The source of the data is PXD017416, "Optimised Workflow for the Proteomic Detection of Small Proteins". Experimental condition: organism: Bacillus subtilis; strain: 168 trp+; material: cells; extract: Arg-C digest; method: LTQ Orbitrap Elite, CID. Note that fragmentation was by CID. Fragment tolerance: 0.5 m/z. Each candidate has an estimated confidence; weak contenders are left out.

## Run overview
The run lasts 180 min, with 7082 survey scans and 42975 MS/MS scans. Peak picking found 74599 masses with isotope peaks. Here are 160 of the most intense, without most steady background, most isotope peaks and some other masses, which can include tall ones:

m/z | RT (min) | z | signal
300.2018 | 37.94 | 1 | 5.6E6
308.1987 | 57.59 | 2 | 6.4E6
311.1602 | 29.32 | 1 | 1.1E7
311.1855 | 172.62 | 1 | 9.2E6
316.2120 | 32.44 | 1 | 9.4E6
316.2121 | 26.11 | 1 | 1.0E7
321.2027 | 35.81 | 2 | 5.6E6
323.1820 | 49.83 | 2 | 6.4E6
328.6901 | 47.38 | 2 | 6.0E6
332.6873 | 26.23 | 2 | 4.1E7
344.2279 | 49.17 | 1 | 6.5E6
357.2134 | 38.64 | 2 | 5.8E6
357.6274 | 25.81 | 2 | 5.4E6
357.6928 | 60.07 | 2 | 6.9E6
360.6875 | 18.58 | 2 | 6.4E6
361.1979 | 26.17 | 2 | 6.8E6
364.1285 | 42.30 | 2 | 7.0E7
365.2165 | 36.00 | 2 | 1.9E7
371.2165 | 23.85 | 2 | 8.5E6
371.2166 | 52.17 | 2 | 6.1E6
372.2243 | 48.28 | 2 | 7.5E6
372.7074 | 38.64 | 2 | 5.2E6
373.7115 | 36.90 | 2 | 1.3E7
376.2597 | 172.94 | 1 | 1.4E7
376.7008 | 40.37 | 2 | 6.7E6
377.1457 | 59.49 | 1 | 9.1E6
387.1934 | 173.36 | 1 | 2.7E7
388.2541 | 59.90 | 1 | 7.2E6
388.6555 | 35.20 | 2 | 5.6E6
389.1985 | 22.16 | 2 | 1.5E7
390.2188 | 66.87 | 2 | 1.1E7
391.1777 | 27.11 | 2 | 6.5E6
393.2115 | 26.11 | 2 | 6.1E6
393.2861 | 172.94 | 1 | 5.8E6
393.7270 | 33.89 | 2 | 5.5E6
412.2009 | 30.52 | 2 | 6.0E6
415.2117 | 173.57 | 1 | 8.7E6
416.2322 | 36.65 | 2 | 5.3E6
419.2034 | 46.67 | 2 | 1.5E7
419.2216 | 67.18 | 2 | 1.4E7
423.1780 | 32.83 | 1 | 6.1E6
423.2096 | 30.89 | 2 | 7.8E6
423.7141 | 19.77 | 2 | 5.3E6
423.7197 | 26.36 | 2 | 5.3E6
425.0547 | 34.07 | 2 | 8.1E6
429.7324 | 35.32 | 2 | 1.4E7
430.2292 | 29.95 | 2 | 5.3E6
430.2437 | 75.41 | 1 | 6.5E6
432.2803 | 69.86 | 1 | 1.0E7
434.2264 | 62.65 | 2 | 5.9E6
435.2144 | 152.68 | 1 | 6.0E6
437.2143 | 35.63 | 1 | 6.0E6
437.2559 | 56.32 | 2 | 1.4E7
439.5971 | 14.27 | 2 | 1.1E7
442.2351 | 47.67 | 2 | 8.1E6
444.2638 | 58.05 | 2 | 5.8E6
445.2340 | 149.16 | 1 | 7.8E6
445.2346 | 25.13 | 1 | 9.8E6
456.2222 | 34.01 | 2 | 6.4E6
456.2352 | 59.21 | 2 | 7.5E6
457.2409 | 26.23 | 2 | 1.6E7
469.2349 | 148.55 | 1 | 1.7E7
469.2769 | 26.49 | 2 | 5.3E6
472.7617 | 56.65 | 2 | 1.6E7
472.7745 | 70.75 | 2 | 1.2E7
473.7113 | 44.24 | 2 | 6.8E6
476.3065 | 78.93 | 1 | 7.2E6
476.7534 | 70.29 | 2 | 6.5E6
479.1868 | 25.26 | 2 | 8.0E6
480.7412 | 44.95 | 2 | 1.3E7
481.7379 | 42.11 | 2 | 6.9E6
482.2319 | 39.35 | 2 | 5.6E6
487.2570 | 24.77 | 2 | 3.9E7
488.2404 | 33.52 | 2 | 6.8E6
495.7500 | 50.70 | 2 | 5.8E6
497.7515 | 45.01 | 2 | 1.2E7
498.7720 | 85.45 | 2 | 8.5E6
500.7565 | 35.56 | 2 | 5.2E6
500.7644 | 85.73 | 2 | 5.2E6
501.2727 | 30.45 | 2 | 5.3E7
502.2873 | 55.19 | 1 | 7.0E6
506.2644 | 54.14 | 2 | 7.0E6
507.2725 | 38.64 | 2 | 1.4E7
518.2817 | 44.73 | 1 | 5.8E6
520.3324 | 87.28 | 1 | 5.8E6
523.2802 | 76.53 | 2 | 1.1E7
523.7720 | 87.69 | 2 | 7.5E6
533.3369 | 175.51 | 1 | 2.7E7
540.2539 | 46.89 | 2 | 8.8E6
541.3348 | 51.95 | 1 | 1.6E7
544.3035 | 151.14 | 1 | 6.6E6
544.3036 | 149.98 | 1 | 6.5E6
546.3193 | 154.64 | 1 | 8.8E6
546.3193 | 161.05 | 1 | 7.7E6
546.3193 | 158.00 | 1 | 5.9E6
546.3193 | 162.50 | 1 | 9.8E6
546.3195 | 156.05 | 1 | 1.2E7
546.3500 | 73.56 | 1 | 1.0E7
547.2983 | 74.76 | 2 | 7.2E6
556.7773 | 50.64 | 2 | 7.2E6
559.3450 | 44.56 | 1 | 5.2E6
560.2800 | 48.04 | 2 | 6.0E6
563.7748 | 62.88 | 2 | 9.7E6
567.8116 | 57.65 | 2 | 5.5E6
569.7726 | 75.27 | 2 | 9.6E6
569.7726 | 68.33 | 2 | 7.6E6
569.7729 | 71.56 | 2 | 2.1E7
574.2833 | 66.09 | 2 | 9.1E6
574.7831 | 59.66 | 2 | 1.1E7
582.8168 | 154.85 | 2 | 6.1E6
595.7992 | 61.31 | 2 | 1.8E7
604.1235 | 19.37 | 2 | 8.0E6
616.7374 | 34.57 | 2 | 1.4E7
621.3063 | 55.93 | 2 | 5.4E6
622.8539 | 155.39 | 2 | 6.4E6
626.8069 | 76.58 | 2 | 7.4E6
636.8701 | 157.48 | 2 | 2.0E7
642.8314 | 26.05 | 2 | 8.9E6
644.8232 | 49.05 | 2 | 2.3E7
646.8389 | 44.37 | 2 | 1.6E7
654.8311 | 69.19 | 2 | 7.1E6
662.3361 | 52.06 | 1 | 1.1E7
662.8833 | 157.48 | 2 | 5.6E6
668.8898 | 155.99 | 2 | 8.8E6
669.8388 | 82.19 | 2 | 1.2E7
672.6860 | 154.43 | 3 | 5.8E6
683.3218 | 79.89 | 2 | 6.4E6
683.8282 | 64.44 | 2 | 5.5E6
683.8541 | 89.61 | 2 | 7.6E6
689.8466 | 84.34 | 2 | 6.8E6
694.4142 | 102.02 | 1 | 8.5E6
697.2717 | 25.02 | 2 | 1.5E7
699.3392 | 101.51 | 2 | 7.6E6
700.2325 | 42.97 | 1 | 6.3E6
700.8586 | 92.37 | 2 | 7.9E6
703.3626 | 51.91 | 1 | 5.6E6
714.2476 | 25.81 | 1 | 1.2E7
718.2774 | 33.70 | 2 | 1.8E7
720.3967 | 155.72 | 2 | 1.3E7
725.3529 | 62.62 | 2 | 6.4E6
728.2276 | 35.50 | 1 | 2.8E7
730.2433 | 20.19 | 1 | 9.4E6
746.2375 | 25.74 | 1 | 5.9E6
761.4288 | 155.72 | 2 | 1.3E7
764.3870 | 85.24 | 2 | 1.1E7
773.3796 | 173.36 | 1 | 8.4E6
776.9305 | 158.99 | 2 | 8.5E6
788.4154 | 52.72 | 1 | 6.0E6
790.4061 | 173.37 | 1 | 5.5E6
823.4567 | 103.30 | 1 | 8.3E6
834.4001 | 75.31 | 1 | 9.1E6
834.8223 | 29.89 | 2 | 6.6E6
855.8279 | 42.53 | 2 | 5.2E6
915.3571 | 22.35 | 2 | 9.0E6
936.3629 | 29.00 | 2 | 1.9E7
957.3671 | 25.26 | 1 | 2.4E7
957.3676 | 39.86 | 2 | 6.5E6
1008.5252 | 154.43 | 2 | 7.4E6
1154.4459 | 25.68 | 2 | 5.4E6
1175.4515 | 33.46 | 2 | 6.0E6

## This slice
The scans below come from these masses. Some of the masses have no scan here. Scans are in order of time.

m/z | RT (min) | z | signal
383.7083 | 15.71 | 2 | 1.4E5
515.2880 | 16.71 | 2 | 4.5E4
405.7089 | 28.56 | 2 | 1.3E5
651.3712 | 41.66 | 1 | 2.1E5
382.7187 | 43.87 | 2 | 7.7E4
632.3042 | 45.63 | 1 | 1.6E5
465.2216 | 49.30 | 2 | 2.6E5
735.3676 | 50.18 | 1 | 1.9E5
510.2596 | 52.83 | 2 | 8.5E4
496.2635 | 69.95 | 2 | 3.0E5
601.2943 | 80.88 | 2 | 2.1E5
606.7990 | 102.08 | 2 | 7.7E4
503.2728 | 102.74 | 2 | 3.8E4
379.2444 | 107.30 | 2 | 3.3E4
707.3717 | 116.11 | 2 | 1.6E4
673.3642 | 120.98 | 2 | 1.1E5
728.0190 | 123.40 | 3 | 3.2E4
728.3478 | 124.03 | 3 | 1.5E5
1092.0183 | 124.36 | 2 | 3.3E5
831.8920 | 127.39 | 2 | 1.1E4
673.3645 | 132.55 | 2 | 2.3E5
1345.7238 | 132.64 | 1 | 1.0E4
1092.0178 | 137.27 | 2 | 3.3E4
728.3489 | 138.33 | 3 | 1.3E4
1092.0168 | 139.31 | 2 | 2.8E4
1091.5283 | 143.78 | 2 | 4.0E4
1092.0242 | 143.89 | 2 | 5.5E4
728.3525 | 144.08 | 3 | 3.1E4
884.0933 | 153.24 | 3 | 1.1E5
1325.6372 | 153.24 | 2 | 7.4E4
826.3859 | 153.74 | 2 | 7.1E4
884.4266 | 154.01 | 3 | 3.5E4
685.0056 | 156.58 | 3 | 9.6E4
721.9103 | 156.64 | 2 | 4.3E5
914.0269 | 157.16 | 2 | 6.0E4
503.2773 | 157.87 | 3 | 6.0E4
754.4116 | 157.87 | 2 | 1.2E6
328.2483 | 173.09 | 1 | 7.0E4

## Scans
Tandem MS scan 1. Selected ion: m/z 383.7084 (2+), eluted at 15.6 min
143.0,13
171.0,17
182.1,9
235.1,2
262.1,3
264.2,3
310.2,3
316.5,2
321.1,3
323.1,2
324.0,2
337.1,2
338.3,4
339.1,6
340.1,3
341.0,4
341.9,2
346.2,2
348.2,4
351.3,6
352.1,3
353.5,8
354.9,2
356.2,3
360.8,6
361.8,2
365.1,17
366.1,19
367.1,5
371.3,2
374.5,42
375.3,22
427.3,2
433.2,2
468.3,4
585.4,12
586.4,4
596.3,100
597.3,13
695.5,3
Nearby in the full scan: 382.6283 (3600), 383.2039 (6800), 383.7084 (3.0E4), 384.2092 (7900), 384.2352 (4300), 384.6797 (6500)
Peptide call: AVKQGTY - 0.98
Fragment annotation: 182.1 [y1] | 468.3 [y4] | 596.3 [y5] | 695.5 [y6] | 348.2 [y6++] | 171.0 [b2] | 427.3 [b4] | 585.4 [b6] | 143.0 [a2] | 374.5 [parent-H2O++] | 586.4 [b6 13C] | 597.3 [y5 13C]

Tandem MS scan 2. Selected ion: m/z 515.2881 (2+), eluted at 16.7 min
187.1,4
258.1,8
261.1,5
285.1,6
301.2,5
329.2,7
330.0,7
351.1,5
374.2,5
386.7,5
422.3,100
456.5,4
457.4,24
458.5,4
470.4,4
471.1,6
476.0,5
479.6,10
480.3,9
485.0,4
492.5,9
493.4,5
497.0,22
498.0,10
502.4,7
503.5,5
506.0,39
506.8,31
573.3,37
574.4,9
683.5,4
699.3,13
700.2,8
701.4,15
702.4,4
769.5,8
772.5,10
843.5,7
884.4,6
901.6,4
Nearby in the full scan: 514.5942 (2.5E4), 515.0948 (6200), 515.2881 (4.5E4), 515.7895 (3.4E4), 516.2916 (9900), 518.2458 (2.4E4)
Peptide call: ADAAKAQLNK - 0.99
Fragment annotation: 261.1 [y2] | 374.2 [y3] | 502.4 [y4] | 573.3 [y5] | 701.4 [y6] | 772.5 [y7] | 843.5 [y8] | 422.3 [y8++] | 479.6 [y9++] | 187.1 [b2] | 258.1 [b3] | 329.2 [b4] | 457.4 [b5] | 769.5 [b8] | 683.5 [y6-H2O] | 301.2 [a4] | 506.0 [parent-H2O++] | 458.5 [b5 13C] | 574.4 [y5 13C] | 702.4 [y6 13C]

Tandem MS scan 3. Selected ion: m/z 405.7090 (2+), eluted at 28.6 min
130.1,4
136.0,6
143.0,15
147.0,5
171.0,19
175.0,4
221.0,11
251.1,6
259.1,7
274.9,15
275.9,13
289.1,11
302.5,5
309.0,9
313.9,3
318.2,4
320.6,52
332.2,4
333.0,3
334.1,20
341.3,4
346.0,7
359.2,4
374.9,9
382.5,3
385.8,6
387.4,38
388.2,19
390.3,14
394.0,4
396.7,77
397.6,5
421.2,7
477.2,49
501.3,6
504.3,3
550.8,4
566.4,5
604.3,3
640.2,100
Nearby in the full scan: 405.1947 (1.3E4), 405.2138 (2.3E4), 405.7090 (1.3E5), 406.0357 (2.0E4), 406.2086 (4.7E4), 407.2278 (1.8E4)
Peptide call: GLYSTNR - 0.99
Fragment annotation: 175.0 [y1] | 289.1 [y2] | 390.3 [y3] | 477.2 [y4] | 640.2 [y5] | 320.6 [y5++] | 171.0 [b2] | 334.1 [b3] | 421.2 [b4] | 504.3 [b5-H2O] | 143.0 [a2] | 396.7 [parent-H2O++] | 136.0 [Y immonium]

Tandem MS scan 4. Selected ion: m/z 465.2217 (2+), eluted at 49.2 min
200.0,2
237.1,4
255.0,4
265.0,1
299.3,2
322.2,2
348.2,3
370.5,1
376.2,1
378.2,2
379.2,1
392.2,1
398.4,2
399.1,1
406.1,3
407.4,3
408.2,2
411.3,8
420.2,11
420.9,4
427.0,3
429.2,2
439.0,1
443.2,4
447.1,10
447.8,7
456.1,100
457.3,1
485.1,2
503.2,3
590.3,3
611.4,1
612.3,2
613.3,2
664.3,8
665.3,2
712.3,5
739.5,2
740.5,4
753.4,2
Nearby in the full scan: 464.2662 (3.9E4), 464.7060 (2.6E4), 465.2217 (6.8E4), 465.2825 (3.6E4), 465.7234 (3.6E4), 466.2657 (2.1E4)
Peptide call: AQVQYYGT - 0.70
Fragment annotation: 503.2 [y4] | 200.0 [b2] | 590.3 [b5] | 753.4 [b6] | 712.3 [y6-H2O] | 456.1 [parent-H2O++]

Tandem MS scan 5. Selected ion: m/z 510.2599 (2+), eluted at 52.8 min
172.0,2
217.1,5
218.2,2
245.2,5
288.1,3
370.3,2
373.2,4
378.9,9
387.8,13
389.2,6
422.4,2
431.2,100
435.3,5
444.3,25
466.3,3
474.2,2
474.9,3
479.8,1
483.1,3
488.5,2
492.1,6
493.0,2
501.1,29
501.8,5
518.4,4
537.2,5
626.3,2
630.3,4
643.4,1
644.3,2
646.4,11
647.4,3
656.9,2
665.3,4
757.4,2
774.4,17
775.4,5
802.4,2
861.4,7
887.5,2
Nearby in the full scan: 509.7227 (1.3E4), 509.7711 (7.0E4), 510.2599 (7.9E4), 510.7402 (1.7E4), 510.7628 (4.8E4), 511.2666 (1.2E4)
Peptide call: ASPVQGFDAK - 0.99
Fragment annotation: 537.2 [y5] | 665.3 [y6] | 861.4 [y8] | 431.2 [y8++] | 474.9 [y9++] | 483.1 [b5] | 802.4 [b8] | 466.3 [b5-NH3] | 774.4 [a8] | 501.1 [parent-H2O++]

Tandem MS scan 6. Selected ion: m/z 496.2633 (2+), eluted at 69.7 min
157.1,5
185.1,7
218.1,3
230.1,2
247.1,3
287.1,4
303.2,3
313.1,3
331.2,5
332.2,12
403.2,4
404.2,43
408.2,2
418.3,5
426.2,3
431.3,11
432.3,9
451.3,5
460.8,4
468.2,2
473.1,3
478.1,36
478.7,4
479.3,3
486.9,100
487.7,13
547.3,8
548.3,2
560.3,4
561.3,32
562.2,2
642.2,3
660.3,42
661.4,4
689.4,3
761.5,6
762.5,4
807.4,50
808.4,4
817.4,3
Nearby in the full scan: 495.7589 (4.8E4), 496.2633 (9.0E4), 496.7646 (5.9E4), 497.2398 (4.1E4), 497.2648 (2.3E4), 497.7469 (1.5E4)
Peptide call: ALFVEEQR - 0.99
Fragment annotation: 303.2 [y2] | 561.3 [y4] | 660.3 [y5] | 807.4 [y6] | 404.2 [y6++] | 460.8 [y7++] | 185.1 [b2] | 332.2 [b3] | 431.3 [b4] | 560.3 [b5] | 689.4 [b6] | 817.4 [b7] | 486.9 [parent-H2O++] | 562.2 [y4 13C] | 808.4 [y6 13C]

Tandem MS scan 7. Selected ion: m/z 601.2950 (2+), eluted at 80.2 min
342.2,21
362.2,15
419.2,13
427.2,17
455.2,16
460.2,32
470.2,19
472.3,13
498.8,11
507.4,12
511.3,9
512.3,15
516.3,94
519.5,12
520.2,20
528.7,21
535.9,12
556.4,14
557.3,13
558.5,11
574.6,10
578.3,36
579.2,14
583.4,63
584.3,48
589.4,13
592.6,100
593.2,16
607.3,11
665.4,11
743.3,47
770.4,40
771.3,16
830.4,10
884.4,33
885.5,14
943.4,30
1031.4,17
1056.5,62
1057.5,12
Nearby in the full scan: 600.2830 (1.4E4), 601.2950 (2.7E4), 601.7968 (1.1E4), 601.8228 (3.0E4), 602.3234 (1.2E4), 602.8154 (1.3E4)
Peptide call: GLFNYSTGSQK - 0.99
Fragment annotation: 362.2 [y3] | 419.2 [y4] | 520.2 [y5] | 607.3 [y6] | 770.4 [y7] | 884.4 [y8] | 1031.4 [y9] | 516.3 [y9++] | 578.3 [b5-NH3] | 592.6 [parent-H2O++] | 579.2 [b5-NH3 13C] | 771.3 [y7 13C] | 885.5 [y8 13C]

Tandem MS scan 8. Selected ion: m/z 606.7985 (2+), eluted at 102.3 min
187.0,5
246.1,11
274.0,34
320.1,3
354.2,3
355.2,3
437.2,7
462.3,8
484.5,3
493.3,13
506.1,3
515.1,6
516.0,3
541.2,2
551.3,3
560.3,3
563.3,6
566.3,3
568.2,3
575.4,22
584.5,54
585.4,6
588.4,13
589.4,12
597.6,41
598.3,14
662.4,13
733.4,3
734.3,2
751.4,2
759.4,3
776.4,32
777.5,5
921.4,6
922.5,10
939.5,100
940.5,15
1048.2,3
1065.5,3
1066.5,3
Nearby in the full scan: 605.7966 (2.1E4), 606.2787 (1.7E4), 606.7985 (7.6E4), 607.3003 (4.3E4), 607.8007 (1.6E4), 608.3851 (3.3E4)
Peptide call: SWYNSIDTVK - 0.99
Fragment annotation: 462.3 [y4] | 575.4 [y5] | 662.4 [y6] | 776.4 [y7] | 939.5 [y8] | 563.3 [y9++] | 274.0 [b2] | 437.2 [b3] | 551.3 [b4] | 751.4 [b6] | 1066.5 [b9] | 759.4 [y7-NH3] | 921.4 [y8-H2O] | 922.5 [y8-NH3] | 733.4 [b6-H2O] | 246.1 [a2 or y2] | 597.6 [parent-H2O++] | 777.5 [y7 13C] | 940.5 [y8 13C]

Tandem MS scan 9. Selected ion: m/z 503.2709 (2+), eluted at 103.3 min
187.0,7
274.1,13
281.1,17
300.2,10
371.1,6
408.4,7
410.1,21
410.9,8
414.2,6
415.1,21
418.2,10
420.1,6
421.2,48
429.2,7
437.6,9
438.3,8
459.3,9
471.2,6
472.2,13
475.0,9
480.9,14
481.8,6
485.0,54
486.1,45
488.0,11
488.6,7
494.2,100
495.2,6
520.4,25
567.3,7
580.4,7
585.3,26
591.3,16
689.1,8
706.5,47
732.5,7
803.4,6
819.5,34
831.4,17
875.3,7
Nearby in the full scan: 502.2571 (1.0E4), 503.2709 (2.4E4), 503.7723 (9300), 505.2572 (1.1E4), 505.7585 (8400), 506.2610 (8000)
Peptide call: GEIDAVFVR - 0.99
Fragment annotation: 274.1 [y2] | 421.2 [y3] | 520.4 [y4] | 591.3 [y5] | 706.5 [y6] | 819.5 [y7] | 475.0 [y8++] | 187.0 [b2] | 300.2 [b3] | 415.1 [b4] | 585.3 [b6] | 732.5 [b7] | 831.4 [b8] | 567.3 [b6-H2O] | 803.4 [a8] | 494.2 [parent-H2O++]

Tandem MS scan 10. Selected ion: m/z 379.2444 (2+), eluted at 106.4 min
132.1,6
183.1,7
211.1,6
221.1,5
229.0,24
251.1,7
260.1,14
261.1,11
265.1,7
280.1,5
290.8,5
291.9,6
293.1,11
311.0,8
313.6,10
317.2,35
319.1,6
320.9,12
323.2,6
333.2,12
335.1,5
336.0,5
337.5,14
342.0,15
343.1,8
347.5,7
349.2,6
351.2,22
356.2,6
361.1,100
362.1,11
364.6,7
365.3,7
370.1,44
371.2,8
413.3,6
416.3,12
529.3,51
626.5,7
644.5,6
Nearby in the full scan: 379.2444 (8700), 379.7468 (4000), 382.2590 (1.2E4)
Peptide call: LDLVGKI - 0.99
Fragment annotation: 132.1 [y1] | 260.1 [y2] | 317.2 [y3] | 416.3 [y4] | 529.3 [y5] | 265.1 [y5++] | 644.5 [y6] | 229.0 [b2] | 342.0 [b3] | 211.1 [b2-H2O] | 313.6 [b6++ or y6-H2O++] | 370.1 [parent-H2O++]

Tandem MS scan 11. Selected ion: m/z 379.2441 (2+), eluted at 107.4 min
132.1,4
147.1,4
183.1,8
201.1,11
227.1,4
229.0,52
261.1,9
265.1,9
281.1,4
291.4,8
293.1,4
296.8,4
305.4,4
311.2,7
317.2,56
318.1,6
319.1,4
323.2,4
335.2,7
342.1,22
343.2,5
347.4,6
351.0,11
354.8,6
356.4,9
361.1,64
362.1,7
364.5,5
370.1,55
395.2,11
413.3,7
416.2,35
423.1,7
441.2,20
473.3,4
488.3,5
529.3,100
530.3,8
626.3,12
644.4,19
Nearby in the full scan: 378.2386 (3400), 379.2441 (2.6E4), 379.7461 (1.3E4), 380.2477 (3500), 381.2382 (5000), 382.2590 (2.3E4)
The same precursor as scan 10. Shared peaks include that scan's b2, b3, y1, y3, y4, y5, y5++ and y6.
Peptide call: LDLVGKI - 0.99
Fragment annotation: 132.1 [y1] | 317.2 [y3] | 416.2 [y4] | 529.3 [y5] | 265.1 [y5++] | 644.4 [y6] | 229.0 [b2] | 342.1 [b3] | 441.2 [b4] | 626.3 [b6] | 423.1 [b4-H2O] | 201.1 [a2] | 370.1 [parent-H2O++] | 530.3 [y5 13C]

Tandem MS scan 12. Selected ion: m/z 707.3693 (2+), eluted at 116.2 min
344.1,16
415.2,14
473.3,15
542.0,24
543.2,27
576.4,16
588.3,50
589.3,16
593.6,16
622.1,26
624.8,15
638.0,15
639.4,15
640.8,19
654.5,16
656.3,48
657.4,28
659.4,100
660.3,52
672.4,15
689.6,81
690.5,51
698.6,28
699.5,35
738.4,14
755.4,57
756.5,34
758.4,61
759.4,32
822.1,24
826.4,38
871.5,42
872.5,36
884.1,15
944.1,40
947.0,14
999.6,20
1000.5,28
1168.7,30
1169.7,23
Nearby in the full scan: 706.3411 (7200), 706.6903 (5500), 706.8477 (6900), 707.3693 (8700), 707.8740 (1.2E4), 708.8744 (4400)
Peptide call: DLDAQLVADNIAR - 0.99
Fragment annotation: 473.3 [y4] | 588.3 [y5] | 659.4 [y6] | 758.4 [y7] | 871.5 [y8] | 999.6 [y9] | 593.6 [y11++] | 344.1 [b3] | 415.2 [b4] | 543.2 [b5] | 656.3 [b6] | 755.4 [b7] | 826.4 [b8] | 1168.7 [b11] | 640.8 [y12-H2O++] | 639.4 [b6-NH3] | 738.4 [b7-NH3] | 698.6 [parent-H2O++] | 589.3 [y5 13C] | 660.3 [y6 13C] | 756.5 [b7 13C] | 759.4 [y7 13C] | 1169.7 [b11 13C]

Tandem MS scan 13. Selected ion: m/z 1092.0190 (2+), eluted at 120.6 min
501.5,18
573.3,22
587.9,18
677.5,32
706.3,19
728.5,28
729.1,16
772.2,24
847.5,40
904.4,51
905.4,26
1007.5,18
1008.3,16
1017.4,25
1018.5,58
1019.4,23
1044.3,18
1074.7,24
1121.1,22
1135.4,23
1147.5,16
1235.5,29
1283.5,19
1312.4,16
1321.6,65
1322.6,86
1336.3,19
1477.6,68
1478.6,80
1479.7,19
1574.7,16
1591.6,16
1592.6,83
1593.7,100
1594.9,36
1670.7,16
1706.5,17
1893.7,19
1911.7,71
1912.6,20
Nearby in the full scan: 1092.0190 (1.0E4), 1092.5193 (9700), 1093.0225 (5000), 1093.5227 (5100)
Peptide call: FNTNIN[+0.9840]GVSTDN[+0.9840]GGLYIEPR - 0.75; FN[+0.9840]TNINGVSTDN[+0.9840]GGLYIEPR - 0.05; FN[+0.9840]TNIN[+0.9840]GVSTDNGGLYIEPR - 0.05
These differ only in where the modification sits.
Fragment annotation (top candidate): 677.5 [y5] | 847.5 [y7] | 904.4 [y8] | 1019.4 [y9] | 1235.5 [y11] | 1322.6 [y12] | 1478.6 [y14] | 1593.7 [y15] | 1018.5 [y19++] | 1911.7 [b18] | 573.3 [b5-NH3] | 1147.5 [b11-NH3] | 905.4 [y8 13C] | 1479.7 [y14 13C] | 1594.9 [y15 13C] | 1912.6 [b18 13C]

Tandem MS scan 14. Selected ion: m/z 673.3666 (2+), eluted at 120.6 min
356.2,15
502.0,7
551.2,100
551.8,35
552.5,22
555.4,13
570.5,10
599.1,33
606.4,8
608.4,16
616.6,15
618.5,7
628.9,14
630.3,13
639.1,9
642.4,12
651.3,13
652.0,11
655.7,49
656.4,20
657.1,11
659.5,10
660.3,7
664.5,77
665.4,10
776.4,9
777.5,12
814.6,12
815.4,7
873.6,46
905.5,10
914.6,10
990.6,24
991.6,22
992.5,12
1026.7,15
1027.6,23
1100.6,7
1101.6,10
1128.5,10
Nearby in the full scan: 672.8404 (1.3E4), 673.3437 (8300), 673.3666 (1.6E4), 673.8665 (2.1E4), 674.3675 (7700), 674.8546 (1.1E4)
Peptide call: no peptide assigned

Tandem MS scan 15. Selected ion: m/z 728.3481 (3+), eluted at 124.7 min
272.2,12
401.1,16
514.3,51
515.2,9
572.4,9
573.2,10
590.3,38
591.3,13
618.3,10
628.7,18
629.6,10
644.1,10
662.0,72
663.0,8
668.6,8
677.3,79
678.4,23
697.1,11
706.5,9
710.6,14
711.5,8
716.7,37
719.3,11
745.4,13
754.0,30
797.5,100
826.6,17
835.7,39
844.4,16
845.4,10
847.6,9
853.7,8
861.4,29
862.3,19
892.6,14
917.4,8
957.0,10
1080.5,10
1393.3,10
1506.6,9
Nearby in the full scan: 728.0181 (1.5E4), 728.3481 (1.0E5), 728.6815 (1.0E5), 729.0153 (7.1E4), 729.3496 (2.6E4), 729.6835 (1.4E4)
Peptide call: FNTNIN[+0.9840]GVSTDN[+0.9840]GGLYIEPR - 0.80
Fragment annotation: 272.2 [y2] | 401.1 [y3] | 514.3 [y4] | 677.3 [y5] | 847.6 [y7] | 618.3 [y11++] | 662.0 [y12++] | 797.5 [y15++] | 853.7 [y16++] | 590.3 [b5] | 861.4 [b8] | 668.6 [b13++] | 697.1 [b14++] | 1506.6 [b15] | 754.0 [b15++] | 835.7 [b16++] | 573.2 [b5-NH3] | 844.4 [b8-NH3] | 826.6 [b16-H2O++] | 515.2 [y4 13C] | 591.3 [b5 13C] | 678.4 [y5 13C] | 845.4 [b8-NH3 13C] | 862.3 [b8 13C]

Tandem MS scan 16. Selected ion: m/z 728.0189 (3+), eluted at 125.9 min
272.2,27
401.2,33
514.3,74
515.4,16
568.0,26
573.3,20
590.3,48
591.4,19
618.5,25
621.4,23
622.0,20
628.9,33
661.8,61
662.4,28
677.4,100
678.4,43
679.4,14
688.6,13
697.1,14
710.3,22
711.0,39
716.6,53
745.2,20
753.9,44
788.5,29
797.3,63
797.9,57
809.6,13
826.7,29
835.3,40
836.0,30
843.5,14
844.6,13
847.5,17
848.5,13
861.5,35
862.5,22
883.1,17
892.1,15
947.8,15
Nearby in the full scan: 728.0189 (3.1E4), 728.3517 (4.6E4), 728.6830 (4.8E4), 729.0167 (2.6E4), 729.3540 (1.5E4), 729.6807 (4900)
Peptide call: FNTNINGVSTDN[+0.9840]GGLYIEPR - 0.40; FNTNIN[+0.9840]GVSTDNGGLYIEPR - 0.40; FNTN[+0.9840]INGVSTDNGGLYIEPR - 0.05
These differ only in where the modification sits.
Fragment annotation (top candidate): 272.2 [y2] | 401.2 [y3] | 514.3 [y4] | 677.4 [y5] | 847.5 [y7] | 568.0 [y10++] | 618.5 [y11++] | 661.8 [y12++] | 797.3 [y15++] | 590.3 [b5] | 697.1 [b14++] | 835.3 [b16++] | 843.5 [b8-NH3] | 573.3 [b11-H2O++ or b5-NH3] | 515.4 [y4 13C] | 591.4 [b5 13C] | 678.4 [y5 13C]

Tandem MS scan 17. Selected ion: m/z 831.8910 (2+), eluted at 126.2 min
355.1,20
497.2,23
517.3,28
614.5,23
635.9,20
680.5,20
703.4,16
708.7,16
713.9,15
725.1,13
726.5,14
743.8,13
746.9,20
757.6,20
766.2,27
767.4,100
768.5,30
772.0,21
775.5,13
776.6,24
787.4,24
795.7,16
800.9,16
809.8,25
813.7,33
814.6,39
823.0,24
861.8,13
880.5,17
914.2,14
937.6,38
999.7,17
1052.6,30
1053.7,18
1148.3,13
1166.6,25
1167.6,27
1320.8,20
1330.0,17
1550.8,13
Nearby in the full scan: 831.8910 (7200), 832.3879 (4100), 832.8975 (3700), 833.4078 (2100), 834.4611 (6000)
Peptide call: LGYYNDGLSYLNDR - 0.99
Fragment annotation: 517.3 [y4] | 680.5 [y5] | 767.4 [y6] | 880.5 [y7] | 937.6 [y8] | 1052.6 [y9] | 1166.6 [y10] | 746.9 [y12++] | 775.5 [y13++] | 497.2 [b4] | 726.5 [b6] | 823.0 [parent-H2O++] | 768.5 [y6 13C] | 1053.7 [y9 13C]

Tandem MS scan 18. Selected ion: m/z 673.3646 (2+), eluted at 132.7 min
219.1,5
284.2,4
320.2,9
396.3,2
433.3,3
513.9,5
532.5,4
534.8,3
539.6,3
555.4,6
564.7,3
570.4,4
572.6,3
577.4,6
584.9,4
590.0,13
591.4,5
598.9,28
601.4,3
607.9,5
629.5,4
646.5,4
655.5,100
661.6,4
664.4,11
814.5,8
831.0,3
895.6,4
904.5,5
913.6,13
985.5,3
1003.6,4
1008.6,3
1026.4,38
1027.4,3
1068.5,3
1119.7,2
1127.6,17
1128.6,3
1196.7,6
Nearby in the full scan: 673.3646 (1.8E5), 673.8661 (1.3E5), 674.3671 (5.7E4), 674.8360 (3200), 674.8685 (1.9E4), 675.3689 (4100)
Peptide call: LGTAVQDEVITSL - 0.99
Fragment annotation: 219.1 [y2] | 320.2 [y3] | 433.3 [y4] | 532.5 [y5] | 661.6 [y6] | 904.5 [y8] | 1003.6 [y9] | 570.4 [b6] | 814.5 [b8] | 913.6 [b9] | 1026.4 [b10] | 1127.6 [b11] | 895.6 [b9-H2O] | 1008.6 [b10-H2O] | 1196.7 [b12-H2O] | 664.4 [parent-H2O++] | 1027.4 [b10 13C] | 1128.6 [b11 13C]

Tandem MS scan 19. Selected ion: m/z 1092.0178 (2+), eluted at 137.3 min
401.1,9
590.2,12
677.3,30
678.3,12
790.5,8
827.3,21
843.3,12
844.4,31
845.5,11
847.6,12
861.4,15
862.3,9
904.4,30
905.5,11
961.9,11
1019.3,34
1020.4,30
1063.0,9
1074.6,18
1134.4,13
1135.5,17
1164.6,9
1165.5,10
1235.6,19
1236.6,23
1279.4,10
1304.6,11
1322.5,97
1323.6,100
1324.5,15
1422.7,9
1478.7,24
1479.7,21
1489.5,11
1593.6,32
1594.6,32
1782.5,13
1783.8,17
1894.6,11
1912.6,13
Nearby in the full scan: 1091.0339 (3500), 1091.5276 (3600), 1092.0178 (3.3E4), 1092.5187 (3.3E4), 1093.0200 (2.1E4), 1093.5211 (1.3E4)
Peptide call: FNTNIN[+0.9840]GVSTDN[+0.9840]GGLYIEPR - 0.85
Fragment annotation: 401.1 [y3] | 677.3 [y5] | 790.5 [y6] | 847.6 [y7] | 904.4 [y8] | 1019.3 [y9] | 1134.4 [y10] | 1235.6 [y11] | 1322.5 [y12] | 1478.7 [y14] | 1593.6 [y15] | 961.9 [y18++] | 590.2 [b5] | 861.4 [b8] | 1164.6 [b11] | 1279.4 [b12] | 1304.6 [y12-H2O] | 843.3 [b8-H2O] | 844.4 [b8-NH3] | 1489.5 [b15-NH3] | 678.3 [y5 13C] | 845.5 [b8-NH3 13C] | 862.3 [b8 13C] | 905.5 [y8 13C] | 1323.6 [y12 13C] | 1479.7 [y14 13C] | 1594.6 [y15 13C]

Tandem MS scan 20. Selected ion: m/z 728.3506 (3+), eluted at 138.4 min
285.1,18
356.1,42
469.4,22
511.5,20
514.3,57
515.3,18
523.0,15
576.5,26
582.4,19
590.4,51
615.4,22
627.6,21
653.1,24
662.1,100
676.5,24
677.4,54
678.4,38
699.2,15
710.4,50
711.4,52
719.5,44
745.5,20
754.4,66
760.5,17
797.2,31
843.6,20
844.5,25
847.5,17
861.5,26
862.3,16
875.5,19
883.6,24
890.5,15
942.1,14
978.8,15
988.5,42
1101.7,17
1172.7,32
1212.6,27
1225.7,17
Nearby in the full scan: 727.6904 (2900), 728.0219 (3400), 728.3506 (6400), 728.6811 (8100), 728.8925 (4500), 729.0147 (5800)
Peptide call: FNTNIN[+0.9840]GVSTDN[+0.9840]GGLYIEPR - 0.40; FNTNIN[+0.9840]GVSTDNGGLYIEPR isolated at M+1 - 0.05
Deamidation and a 13C precursor both add about 1 Da.
Fragment annotation (top candidate): 514.3 [y4] | 677.4 [y5] | 847.5 [y7] | 662.1 [y12++] | 711.4 [y13++] | 797.2 [y15++] | 590.4 [b5] | 861.5 [b8] | 843.6 [b8-H2O] | 844.5 [b8-NH3] | 515.3 [y4 13C] | 862.3 [b8 13C]

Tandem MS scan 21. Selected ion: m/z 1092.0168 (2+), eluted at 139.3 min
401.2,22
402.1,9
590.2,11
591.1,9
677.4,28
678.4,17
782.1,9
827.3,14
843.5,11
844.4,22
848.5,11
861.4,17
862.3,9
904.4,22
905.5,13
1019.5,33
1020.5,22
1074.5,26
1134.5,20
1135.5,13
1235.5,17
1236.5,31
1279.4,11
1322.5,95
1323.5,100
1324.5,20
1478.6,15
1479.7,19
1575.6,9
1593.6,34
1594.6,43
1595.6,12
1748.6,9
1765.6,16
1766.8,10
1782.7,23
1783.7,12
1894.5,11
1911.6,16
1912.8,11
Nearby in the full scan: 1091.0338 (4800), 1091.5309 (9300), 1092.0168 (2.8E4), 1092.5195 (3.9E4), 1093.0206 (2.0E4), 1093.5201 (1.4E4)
The same precursor as scan 19, but 2 min later. Shared peaks include scan 19's y5, y8, y9, y10, y11, y12, y14 and y15.
Peptide call: FNTNIN[+0.9840]GVSTDN[+0.9840]GGLYIEPR - 0.95
Fragment annotation: 401.2 [y3] | 677.4 [y5] | 904.4 [y8] | 1019.5 [y9] | 1134.5 [y10] | 1235.5 [y11] | 1322.5 [y12] | 1478.6 [y14] | 1593.6 [y15] | 590.2 [b5] | 861.4 [b8] | 1279.4 [b12] | 1782.7 [b17] | 1575.6 [y15-H2O] | 843.5 [b8-H2O] | 844.4 [b8-NH3] | 1765.6 [b17-NH3] | 862.3 [b8 13C] | 905.5 [y8 13C] | 1020.5 [y9 13C] | 1135.5 [y10 13C] | 1766.8 [b17-NH3 13C] | 1783.7 [b17 13C]

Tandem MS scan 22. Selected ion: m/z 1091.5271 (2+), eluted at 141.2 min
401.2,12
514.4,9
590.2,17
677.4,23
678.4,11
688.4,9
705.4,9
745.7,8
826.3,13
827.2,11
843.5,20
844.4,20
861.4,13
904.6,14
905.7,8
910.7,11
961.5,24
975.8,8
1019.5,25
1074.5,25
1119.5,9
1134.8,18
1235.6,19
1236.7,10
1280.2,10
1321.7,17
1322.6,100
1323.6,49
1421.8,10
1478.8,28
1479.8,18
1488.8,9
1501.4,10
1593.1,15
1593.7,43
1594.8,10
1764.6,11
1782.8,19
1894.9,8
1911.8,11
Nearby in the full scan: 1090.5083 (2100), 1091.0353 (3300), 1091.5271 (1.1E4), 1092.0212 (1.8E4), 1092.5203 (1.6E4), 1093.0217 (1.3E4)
Against scan 21, the neutral mass is about 0.98 Da lighter. The peaks in common include that scan's y3, y5, y8, y9, y10, y11, y12 and y14.
Peptide call: FNTNINGVSTDN[+0.9840]GGLYIEPR - 0.95
Fragment annotation: 401.2 [y3] | 514.4 [y4] | 677.4 [y5] | 904.6 [y8] | 1019.5 [y9] | 1134.8 [y10] | 1235.6 [y11] | 1322.6 [y12] | 1421.8 [y13] | 1478.8 [y14] | 910.7 [y17++] | 590.2 [b5] | 843.5 [b8-NH3] | 1488.8 [b15-NH3] | 678.4 [y5 13C] | 905.7 [y8 13C] | 1236.7 [y11 13C] | 1323.6 [y12 13C] | 1479.8 [y14 13C]

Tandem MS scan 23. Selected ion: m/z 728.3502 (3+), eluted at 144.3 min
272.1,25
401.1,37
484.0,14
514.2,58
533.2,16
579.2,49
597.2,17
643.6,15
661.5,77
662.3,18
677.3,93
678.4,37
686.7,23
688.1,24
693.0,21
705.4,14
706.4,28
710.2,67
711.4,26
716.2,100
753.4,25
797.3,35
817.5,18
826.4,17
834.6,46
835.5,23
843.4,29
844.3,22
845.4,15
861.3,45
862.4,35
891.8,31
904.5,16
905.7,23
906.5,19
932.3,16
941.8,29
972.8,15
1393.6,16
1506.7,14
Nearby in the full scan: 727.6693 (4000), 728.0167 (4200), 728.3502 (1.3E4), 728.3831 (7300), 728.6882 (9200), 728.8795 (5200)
The same neutral mass as scan 19, in a different charge state, but 7 min later. Recurring here: scan 19's b8, y3, y5 and y8.
Peptide call: FNTNIN[+0.9840]GVSTDN[+0.9840]GGLYIEPR - 0.80; FN[+0.9840]TNINGVSTDN[+0.9840]GGLYIEPR - 0.05; FNTN[+0.9840]INGVSTDN[+0.9840]GGLYIEPR - 0.05
These differ only in where the modification sits.
Fragment annotation (top candidate): 272.1 [y2] | 401.1 [y3] | 514.2 [y4] | 677.3 [y5] | 904.5 [y8] | 661.5 [y12++] | 797.3 [y15++] | 705.4 [b6] | 861.3 [b8] | 1393.6 [b14] | 1506.7 [b15] | 891.8 [b17++] | 843.4 [b8-H2O] | 826.4 [b16-H2O++] | 678.4 [y5 13C]

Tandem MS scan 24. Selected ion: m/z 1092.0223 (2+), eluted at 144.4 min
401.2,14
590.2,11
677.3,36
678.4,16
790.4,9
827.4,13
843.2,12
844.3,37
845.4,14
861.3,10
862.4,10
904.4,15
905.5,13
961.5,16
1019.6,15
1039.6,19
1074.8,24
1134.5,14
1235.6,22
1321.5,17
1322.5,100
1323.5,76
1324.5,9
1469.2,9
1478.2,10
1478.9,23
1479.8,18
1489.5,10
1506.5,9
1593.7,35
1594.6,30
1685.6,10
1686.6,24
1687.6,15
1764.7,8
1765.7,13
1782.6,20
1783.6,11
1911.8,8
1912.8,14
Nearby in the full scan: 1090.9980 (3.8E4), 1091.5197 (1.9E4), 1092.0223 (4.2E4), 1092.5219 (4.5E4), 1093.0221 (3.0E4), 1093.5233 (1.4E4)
The same precursor as scan 19, but 7 min later. The peaks in common include scan 19's y8, y9, y10, y11, y12, y14, y15 and y18++.
Peptide call: FNTNIN[+0.9840]GVSTDN[+0.9840]GGLYIEPR - 0.85
Fragment annotation: 401.2 [y3] | 677.3 [y5] | 790.4 [y6] | 904.4 [y8] | 1019.6 [y9] | 1134.5 [y10] | 1235.6 [y11] | 1322.5 [y12] | 1478.9 [y14] | 1593.7 [y15] | 961.5 [y18++] | 590.2 [b5] | 861.3 [b8] | 1506.5 [b15] | 1782.6 [b17] | 1911.8 [b18] | 843.2 [b8-H2O] | 844.3 [b8-NH3] | 1489.5 [b15-NH3] | 1764.7 [b17-H2O] | 1765.7 [b17-NH3] | 678.4 [y5 13C] | 845.4 [b8-NH3 13C] | 1323.5 [y12 13C] | 1479.8 [y14 13C] | 1594.6 [y15 13C] | 1783.6 [b17 13C]

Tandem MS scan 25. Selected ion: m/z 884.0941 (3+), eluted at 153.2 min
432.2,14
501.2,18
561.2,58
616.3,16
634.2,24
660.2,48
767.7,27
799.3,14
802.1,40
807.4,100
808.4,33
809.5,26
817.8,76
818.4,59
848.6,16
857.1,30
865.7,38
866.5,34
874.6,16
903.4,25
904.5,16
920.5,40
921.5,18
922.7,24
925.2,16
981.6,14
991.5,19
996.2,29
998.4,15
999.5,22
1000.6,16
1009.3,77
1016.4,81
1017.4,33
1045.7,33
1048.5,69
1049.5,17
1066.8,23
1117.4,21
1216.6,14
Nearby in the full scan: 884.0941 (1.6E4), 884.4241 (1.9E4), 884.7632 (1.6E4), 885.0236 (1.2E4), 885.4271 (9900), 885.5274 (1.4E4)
Compared with scan 6, the neutral mass is about 1658.75 Da heavier. Shared peaks include that scan's y4, y5 and y6.
Peptide call: EQNFDPATITN[+0.9840]EQLGALFVEEQR - 0.55; EQNFDPATITNEQ[+0.9840]LGALFVEEQR - 0.40
These differ only in where the modification sits.
Fragment annotation (top candidate): 432.2 [y3] | 561.2 [y4] | 660.2 [y5] | 807.4 [y6] | 920.5 [y7] | 991.5 [y8] | 1048.5 [y9] | 767.7 [y13++] | 817.8 [y14++] | 874.6 [y15++] | 925.2 [y16++] | 1009.3 [y18++] | 1066.8 [y19++] | 634.2 [b5] | 903.4 [b8] | 1016.4 [b9] | 1117.4 [b10] | 802.1 [b14++] | 865.7 [b16++] | 922.7 [b17++] | 996.2 [b18++] | 1045.7 [b19++] | 501.2 [b4-H2O] | 998.4 [b9-H2O] | 857.1 [b16-H2O++] | 808.4 [y6 13C] | 904.5 [b8 13C] | 921.5 [y7 13C] | 1017.4 [b9 13C] | 1049.5 [y9 13C]

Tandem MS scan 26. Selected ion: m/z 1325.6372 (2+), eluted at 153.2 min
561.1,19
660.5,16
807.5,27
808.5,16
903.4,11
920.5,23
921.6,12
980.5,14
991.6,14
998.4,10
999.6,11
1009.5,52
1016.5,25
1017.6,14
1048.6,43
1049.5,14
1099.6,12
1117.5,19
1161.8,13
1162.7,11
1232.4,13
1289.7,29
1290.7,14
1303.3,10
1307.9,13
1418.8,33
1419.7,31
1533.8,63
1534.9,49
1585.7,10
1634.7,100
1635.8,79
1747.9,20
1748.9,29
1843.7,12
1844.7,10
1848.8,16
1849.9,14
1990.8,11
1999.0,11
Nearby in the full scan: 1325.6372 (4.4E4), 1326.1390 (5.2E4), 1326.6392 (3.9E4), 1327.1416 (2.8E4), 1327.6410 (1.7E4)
Compared with scan 6, this peptide measures about 1658.75 Da heavier. Recurring here: scan 6's y4, y5 and y6. Shifted by that mass: scan 6's b2 to 1843.7 (b17 here), b3 to 1990.8 (b18 here).
Peptide call: EQNFDPATITN[+0.9840]EQLGALFVEEQR - 0.85; EQNFDPATITNEQ[+0.9840]LGALFVEEQR - 0.10
These differ only in where the modification sits.
Fragment annotation (top candidate): 561.1 [y4] | 660.5 [y5] | 807.5 [y6] | 920.5 [y7] | 991.6 [y8] | 1048.6 [y9] | 1161.8 [y10] | 1289.7 [y11] | 1418.8 [y12] | 1533.8 [y13] | 1634.7 [y14] | 1747.9 [y15] | 1848.8 [y16] | 1009.5 [y18++] | 903.4 [b8] | 1016.5 [b9] | 1117.5 [b10] | 1232.4 [b11] | 1843.7 [b17] | 1990.8 [b18] | 1999.0 [y18-H2O] | 998.4 [b9-H2O] | 999.6 [b9-NH3] | 1099.6 [b10-H2O] | 1585.7 [b14-NH3] | 808.5 [y6 13C] | 921.6 [y7 13C] | 1017.6 [b9 13C] | 1049.5 [y9 13C] | 1162.7 [y10 13C] | 1290.7 [y11 13C] | 1419.7 [y12 13C] | 1534.9 [y13 13C] | 1635.8 [y14 13C] | 1844.7 [b17 13C] | 1849.9 [y16 13C]

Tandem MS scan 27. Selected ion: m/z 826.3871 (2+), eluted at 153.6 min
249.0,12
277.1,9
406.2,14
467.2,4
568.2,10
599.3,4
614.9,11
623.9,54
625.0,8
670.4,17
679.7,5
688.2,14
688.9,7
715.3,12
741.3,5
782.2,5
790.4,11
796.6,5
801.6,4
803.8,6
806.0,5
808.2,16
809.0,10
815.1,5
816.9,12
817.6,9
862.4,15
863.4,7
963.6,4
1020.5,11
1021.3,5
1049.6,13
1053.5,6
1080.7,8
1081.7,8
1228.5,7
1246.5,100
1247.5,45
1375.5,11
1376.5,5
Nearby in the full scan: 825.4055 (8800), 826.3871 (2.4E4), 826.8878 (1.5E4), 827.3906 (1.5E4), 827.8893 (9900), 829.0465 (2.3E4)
Peptide call: YIEPEGTFFTYER - 0.99
Fragment annotation: 467.2 [y3] | 568.2 [y4] | 715.3 [y5] | 862.4 [y6] | 963.6 [y7] | 1020.5 [y8] | 1246.5 [y10] | 623.9 [y10++] | 1375.5 [y11] | 688.2 [y11++] | 277.1 [b2] | 406.2 [b3] | 790.4 [b7] | 1228.5 [y10-H2O] | 614.9 [y10-H2O++] | 249.0 [a2] | 817.6 [parent-H2O++] | 863.4 [y6 13C] | 1021.3 [y8 13C] | 1247.5 [y10 13C] | 1376.5 [y11 13C]

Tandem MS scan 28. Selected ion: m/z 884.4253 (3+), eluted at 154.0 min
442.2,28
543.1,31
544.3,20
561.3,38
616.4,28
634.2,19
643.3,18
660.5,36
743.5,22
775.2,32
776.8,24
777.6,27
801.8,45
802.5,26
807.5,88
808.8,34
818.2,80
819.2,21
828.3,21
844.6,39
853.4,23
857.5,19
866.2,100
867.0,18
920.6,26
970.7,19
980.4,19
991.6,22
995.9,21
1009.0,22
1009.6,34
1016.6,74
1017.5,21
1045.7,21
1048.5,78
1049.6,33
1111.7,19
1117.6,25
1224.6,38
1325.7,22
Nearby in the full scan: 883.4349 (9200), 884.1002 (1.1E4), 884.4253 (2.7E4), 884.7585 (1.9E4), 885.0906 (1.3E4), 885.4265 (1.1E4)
Peptide call: EQNFDPATITN[+0.9840]EQLGALFVEEQR isolated at M+1 - 0.65; EQNFDPATITNEQ[+0.9840]LGALFVEEQR isolated at M+1 - 0.25
Fragment annotation (top candidate): 561.3 [y4] | 660.5 [y5] | 807.5 [y6] | 920.6 [y7] | 991.6 [y8] | 1048.5 [y9] | 818.2 [y14++] | 1009.0 [y18++] | 802.5 [b7] | 1016.6 [b9] | 1117.6 [b10] | 801.8 [b14++] | 866.2 [b16++] | 995.9 [b18++] | 1045.7 [b19++] | 643.3 [y5-NH3] | 616.4 [b5-H2O] | 1017.5 [b9 13C] | 1049.6 [y9 13C]

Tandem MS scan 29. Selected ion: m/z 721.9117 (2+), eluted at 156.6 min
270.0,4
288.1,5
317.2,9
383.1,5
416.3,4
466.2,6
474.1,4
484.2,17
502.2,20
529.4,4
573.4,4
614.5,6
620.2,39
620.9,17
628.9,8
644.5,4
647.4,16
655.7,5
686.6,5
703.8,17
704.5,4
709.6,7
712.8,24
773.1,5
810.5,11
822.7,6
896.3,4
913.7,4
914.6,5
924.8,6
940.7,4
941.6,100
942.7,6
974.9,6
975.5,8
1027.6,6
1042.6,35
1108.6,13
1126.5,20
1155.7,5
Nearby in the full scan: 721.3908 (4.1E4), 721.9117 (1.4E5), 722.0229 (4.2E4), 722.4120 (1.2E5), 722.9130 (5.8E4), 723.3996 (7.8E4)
Against scan 10, this peptide measures about 685.33 Da heavier. Shared peaks include scan 10's y3, y4, y5 and y6. Shifted by that mass: that scan's b2 to 914.6 (b9 here), b3 to 1027.6 (b10 here).
Peptide call: GETLTPSLDLVGKI - 0.99
Fragment annotation: 317.2 [y3] | 416.3 [y4] | 529.4 [y5] | 644.5 [y6] | 941.6 [y9] | 1042.6 [y10] | 1155.7 [y11] | 628.9 [y12++] | 288.1 [b3] | 502.2 [b5] | 914.6 [b9] | 1027.6 [b10] | 1126.5 [b11] | 620.2 [y12-H2O++] | 270.0 [b3-H2O] | 383.1 [b4-H2O] | 484.2 [b5-H2O] | 1108.6 [b11-H2O] | 647.4 [b13-H2O++] | 712.8 [parent-H2O++] | 942.7 [y9 13C]

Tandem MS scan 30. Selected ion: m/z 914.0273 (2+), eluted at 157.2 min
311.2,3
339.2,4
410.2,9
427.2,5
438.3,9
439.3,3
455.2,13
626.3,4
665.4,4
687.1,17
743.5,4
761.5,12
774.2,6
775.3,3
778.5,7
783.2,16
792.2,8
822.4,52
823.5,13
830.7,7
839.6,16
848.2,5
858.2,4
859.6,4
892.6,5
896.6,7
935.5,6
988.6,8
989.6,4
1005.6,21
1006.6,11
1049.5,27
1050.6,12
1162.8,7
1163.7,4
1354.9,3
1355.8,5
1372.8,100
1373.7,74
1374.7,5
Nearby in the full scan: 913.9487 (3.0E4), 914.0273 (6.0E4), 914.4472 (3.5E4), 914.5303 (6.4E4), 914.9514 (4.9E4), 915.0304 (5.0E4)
Peptide call: VGNALPLINIPVGTVVHN - 0.90
Fragment annotation: 626.3 [y6] | 822.4 [y8] | 935.5 [y9] | 1049.5 [y10] | 1372.8 [y13] | 687.1 [y13++] | 743.5 [y14++] | 455.2 [b5] | 665.4 [b7] | 778.5 [b8] | 892.6 [b9] | 1005.6 [b10] | 1355.8 [y13-NH3] | 438.3 [b5-NH3] | 761.5 [b8-NH3] | 988.6 [b10-NH3] | 427.2 [a5] | 439.3 [b5-NH3 13C] | 823.5 [y8 13C] | 989.6 [b10-NH3 13C] | 1006.6 [b10 13C] | 1050.6 [y10 13C] | 1373.7 [y13 13C]

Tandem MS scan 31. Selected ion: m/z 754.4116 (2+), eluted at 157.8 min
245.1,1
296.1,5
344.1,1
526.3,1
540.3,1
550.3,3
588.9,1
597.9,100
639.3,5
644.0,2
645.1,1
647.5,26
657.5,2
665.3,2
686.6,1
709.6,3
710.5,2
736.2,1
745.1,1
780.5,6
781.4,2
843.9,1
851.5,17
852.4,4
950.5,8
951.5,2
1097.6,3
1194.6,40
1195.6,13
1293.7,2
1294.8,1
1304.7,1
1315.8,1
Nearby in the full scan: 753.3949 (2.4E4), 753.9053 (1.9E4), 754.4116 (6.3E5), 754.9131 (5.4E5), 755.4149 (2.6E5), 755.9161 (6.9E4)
Peptide call: LTVPFVADDYLVR - 0.99
Fragment annotation: 550.3 [y4] | 665.3 [y5] | 780.5 [y6] | 851.5 [y7] | 950.5 [y8] | 1097.6 [y9] | 1194.6 [y10] | 597.9 [y10++] | 647.5 [y11++] | 657.5 [b6] | 296.1 [b3-H2O] | 540.3 [b5-H2O] | 639.3 [b6-H2O] | 781.4 [y6 13C] | 852.4 [y7 13C] | 951.5 [y8 13C] | 1195.6 [y10 13C]

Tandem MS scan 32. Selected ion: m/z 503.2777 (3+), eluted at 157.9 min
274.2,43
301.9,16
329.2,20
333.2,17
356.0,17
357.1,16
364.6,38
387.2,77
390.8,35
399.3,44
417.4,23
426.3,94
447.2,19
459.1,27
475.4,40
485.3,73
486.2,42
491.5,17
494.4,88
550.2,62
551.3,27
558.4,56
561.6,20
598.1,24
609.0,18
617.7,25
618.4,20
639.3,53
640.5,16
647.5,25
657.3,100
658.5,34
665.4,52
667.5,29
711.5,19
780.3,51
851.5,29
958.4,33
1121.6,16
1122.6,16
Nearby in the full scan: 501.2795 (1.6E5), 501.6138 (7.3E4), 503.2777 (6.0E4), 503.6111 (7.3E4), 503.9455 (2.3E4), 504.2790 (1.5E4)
Same neutral mass as scan 31, in a different charge state and at about the same time. Recurring here: scan 31's b6, y4, y5, y6, y7, y10++ and y11++.
Peptide call: LTVPFVADDYLVR - 0.99
Fragment annotation: 274.2 [y2] | 387.2 [y3] | 550.2 [y4] | 665.4 [y5] | 333.2 [y5++] | 780.3 [y6] | 390.8 [y6++] | 851.5 [y7] | 426.3 [y7++] | 598.1 [y10++] | 647.5 [y11++] | 558.4 [b5] | 657.3 [b6] | 329.2 [b6++] | 364.6 [b7++] | 958.4 [b9] | 1121.6 [b10] | 561.6 [b10++] | 617.7 [b11++] | 667.5 [b12++] | 417.4 [y7-H2O++] | 609.0 [b11-H2O++] | 551.3 [y4 13C] | 658.5 [b6 13C]

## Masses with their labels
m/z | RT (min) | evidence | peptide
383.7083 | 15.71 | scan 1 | AVKQGTY
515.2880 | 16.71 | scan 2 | ADAAKAQLNK
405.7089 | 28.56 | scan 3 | GLYSTNR
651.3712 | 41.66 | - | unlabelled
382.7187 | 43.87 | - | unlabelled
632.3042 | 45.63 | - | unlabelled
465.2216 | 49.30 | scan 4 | AQVQYYGT (uncertain)
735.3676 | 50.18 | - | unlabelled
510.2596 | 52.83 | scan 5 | ASPVQGFDAK
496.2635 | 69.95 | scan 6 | ALFVEEQR
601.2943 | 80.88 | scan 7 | GLFNYSTGSQK
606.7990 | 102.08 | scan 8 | SWYNSIDTVK
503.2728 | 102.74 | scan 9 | GEIDAVFVR
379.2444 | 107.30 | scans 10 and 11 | LDLVGKI
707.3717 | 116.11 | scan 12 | DLDAQLVADNIAR
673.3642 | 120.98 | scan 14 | unlabelled
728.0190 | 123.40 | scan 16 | FNTNINGVSTDN[+0.9840]GGLYIEPR (site uncertain)
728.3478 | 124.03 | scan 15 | FNTNIN[+0.9840]GVSTDN[+0.9840]GGLYIEPR (uncertain)
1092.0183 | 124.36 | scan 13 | FNTNIN[+0.9840]GVSTDN[+0.9840]GGLYIEPR (site uncertain)
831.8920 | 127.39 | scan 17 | LGYYNDGLSYLNDR
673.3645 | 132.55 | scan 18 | LGTAVQDEVITSL
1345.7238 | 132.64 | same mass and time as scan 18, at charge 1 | LGTAVQDEVITSL
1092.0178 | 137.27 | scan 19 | FNTNIN[+0.9840]GVSTDN[+0.9840]GGLYIEPR
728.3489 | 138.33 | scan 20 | FNTNIN[+0.9840]GVSTDN[+0.9840]GGLYIEPR (only a guess)
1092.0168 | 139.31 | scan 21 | FNTNIN[+0.9840]GVSTDN[+0.9840]GGLYIEPR
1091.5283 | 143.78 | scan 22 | FNTNINGVSTDN[+0.9840]GGLYIEPR
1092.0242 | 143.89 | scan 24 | FNTNIN[+0.9840]GVSTDN[+0.9840]GGLYIEPR
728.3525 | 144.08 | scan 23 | FNTNIN[+0.9840]GVSTDN[+0.9840]GGLYIEPR (site uncertain)
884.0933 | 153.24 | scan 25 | EQNFDPATITN[+0.9840]EQLGALFVEEQR (site uncertain)
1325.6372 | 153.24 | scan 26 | EQNFDPATITN[+0.9840]EQLGALFVEEQR (site uncertain)
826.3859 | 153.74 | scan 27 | YIEPEGTFFTYER
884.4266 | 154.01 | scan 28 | EQNFDPATITN[+0.9840]EQLGALFVEEQR isolated at M+1 (uncertain)
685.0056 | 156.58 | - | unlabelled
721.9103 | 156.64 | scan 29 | GETLTPSLDLVGKI
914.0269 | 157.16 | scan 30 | VGNALPLINIPVGTVVHN
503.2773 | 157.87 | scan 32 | LTVPFVADDYLVR
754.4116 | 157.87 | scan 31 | LTVPFVADDYLVR
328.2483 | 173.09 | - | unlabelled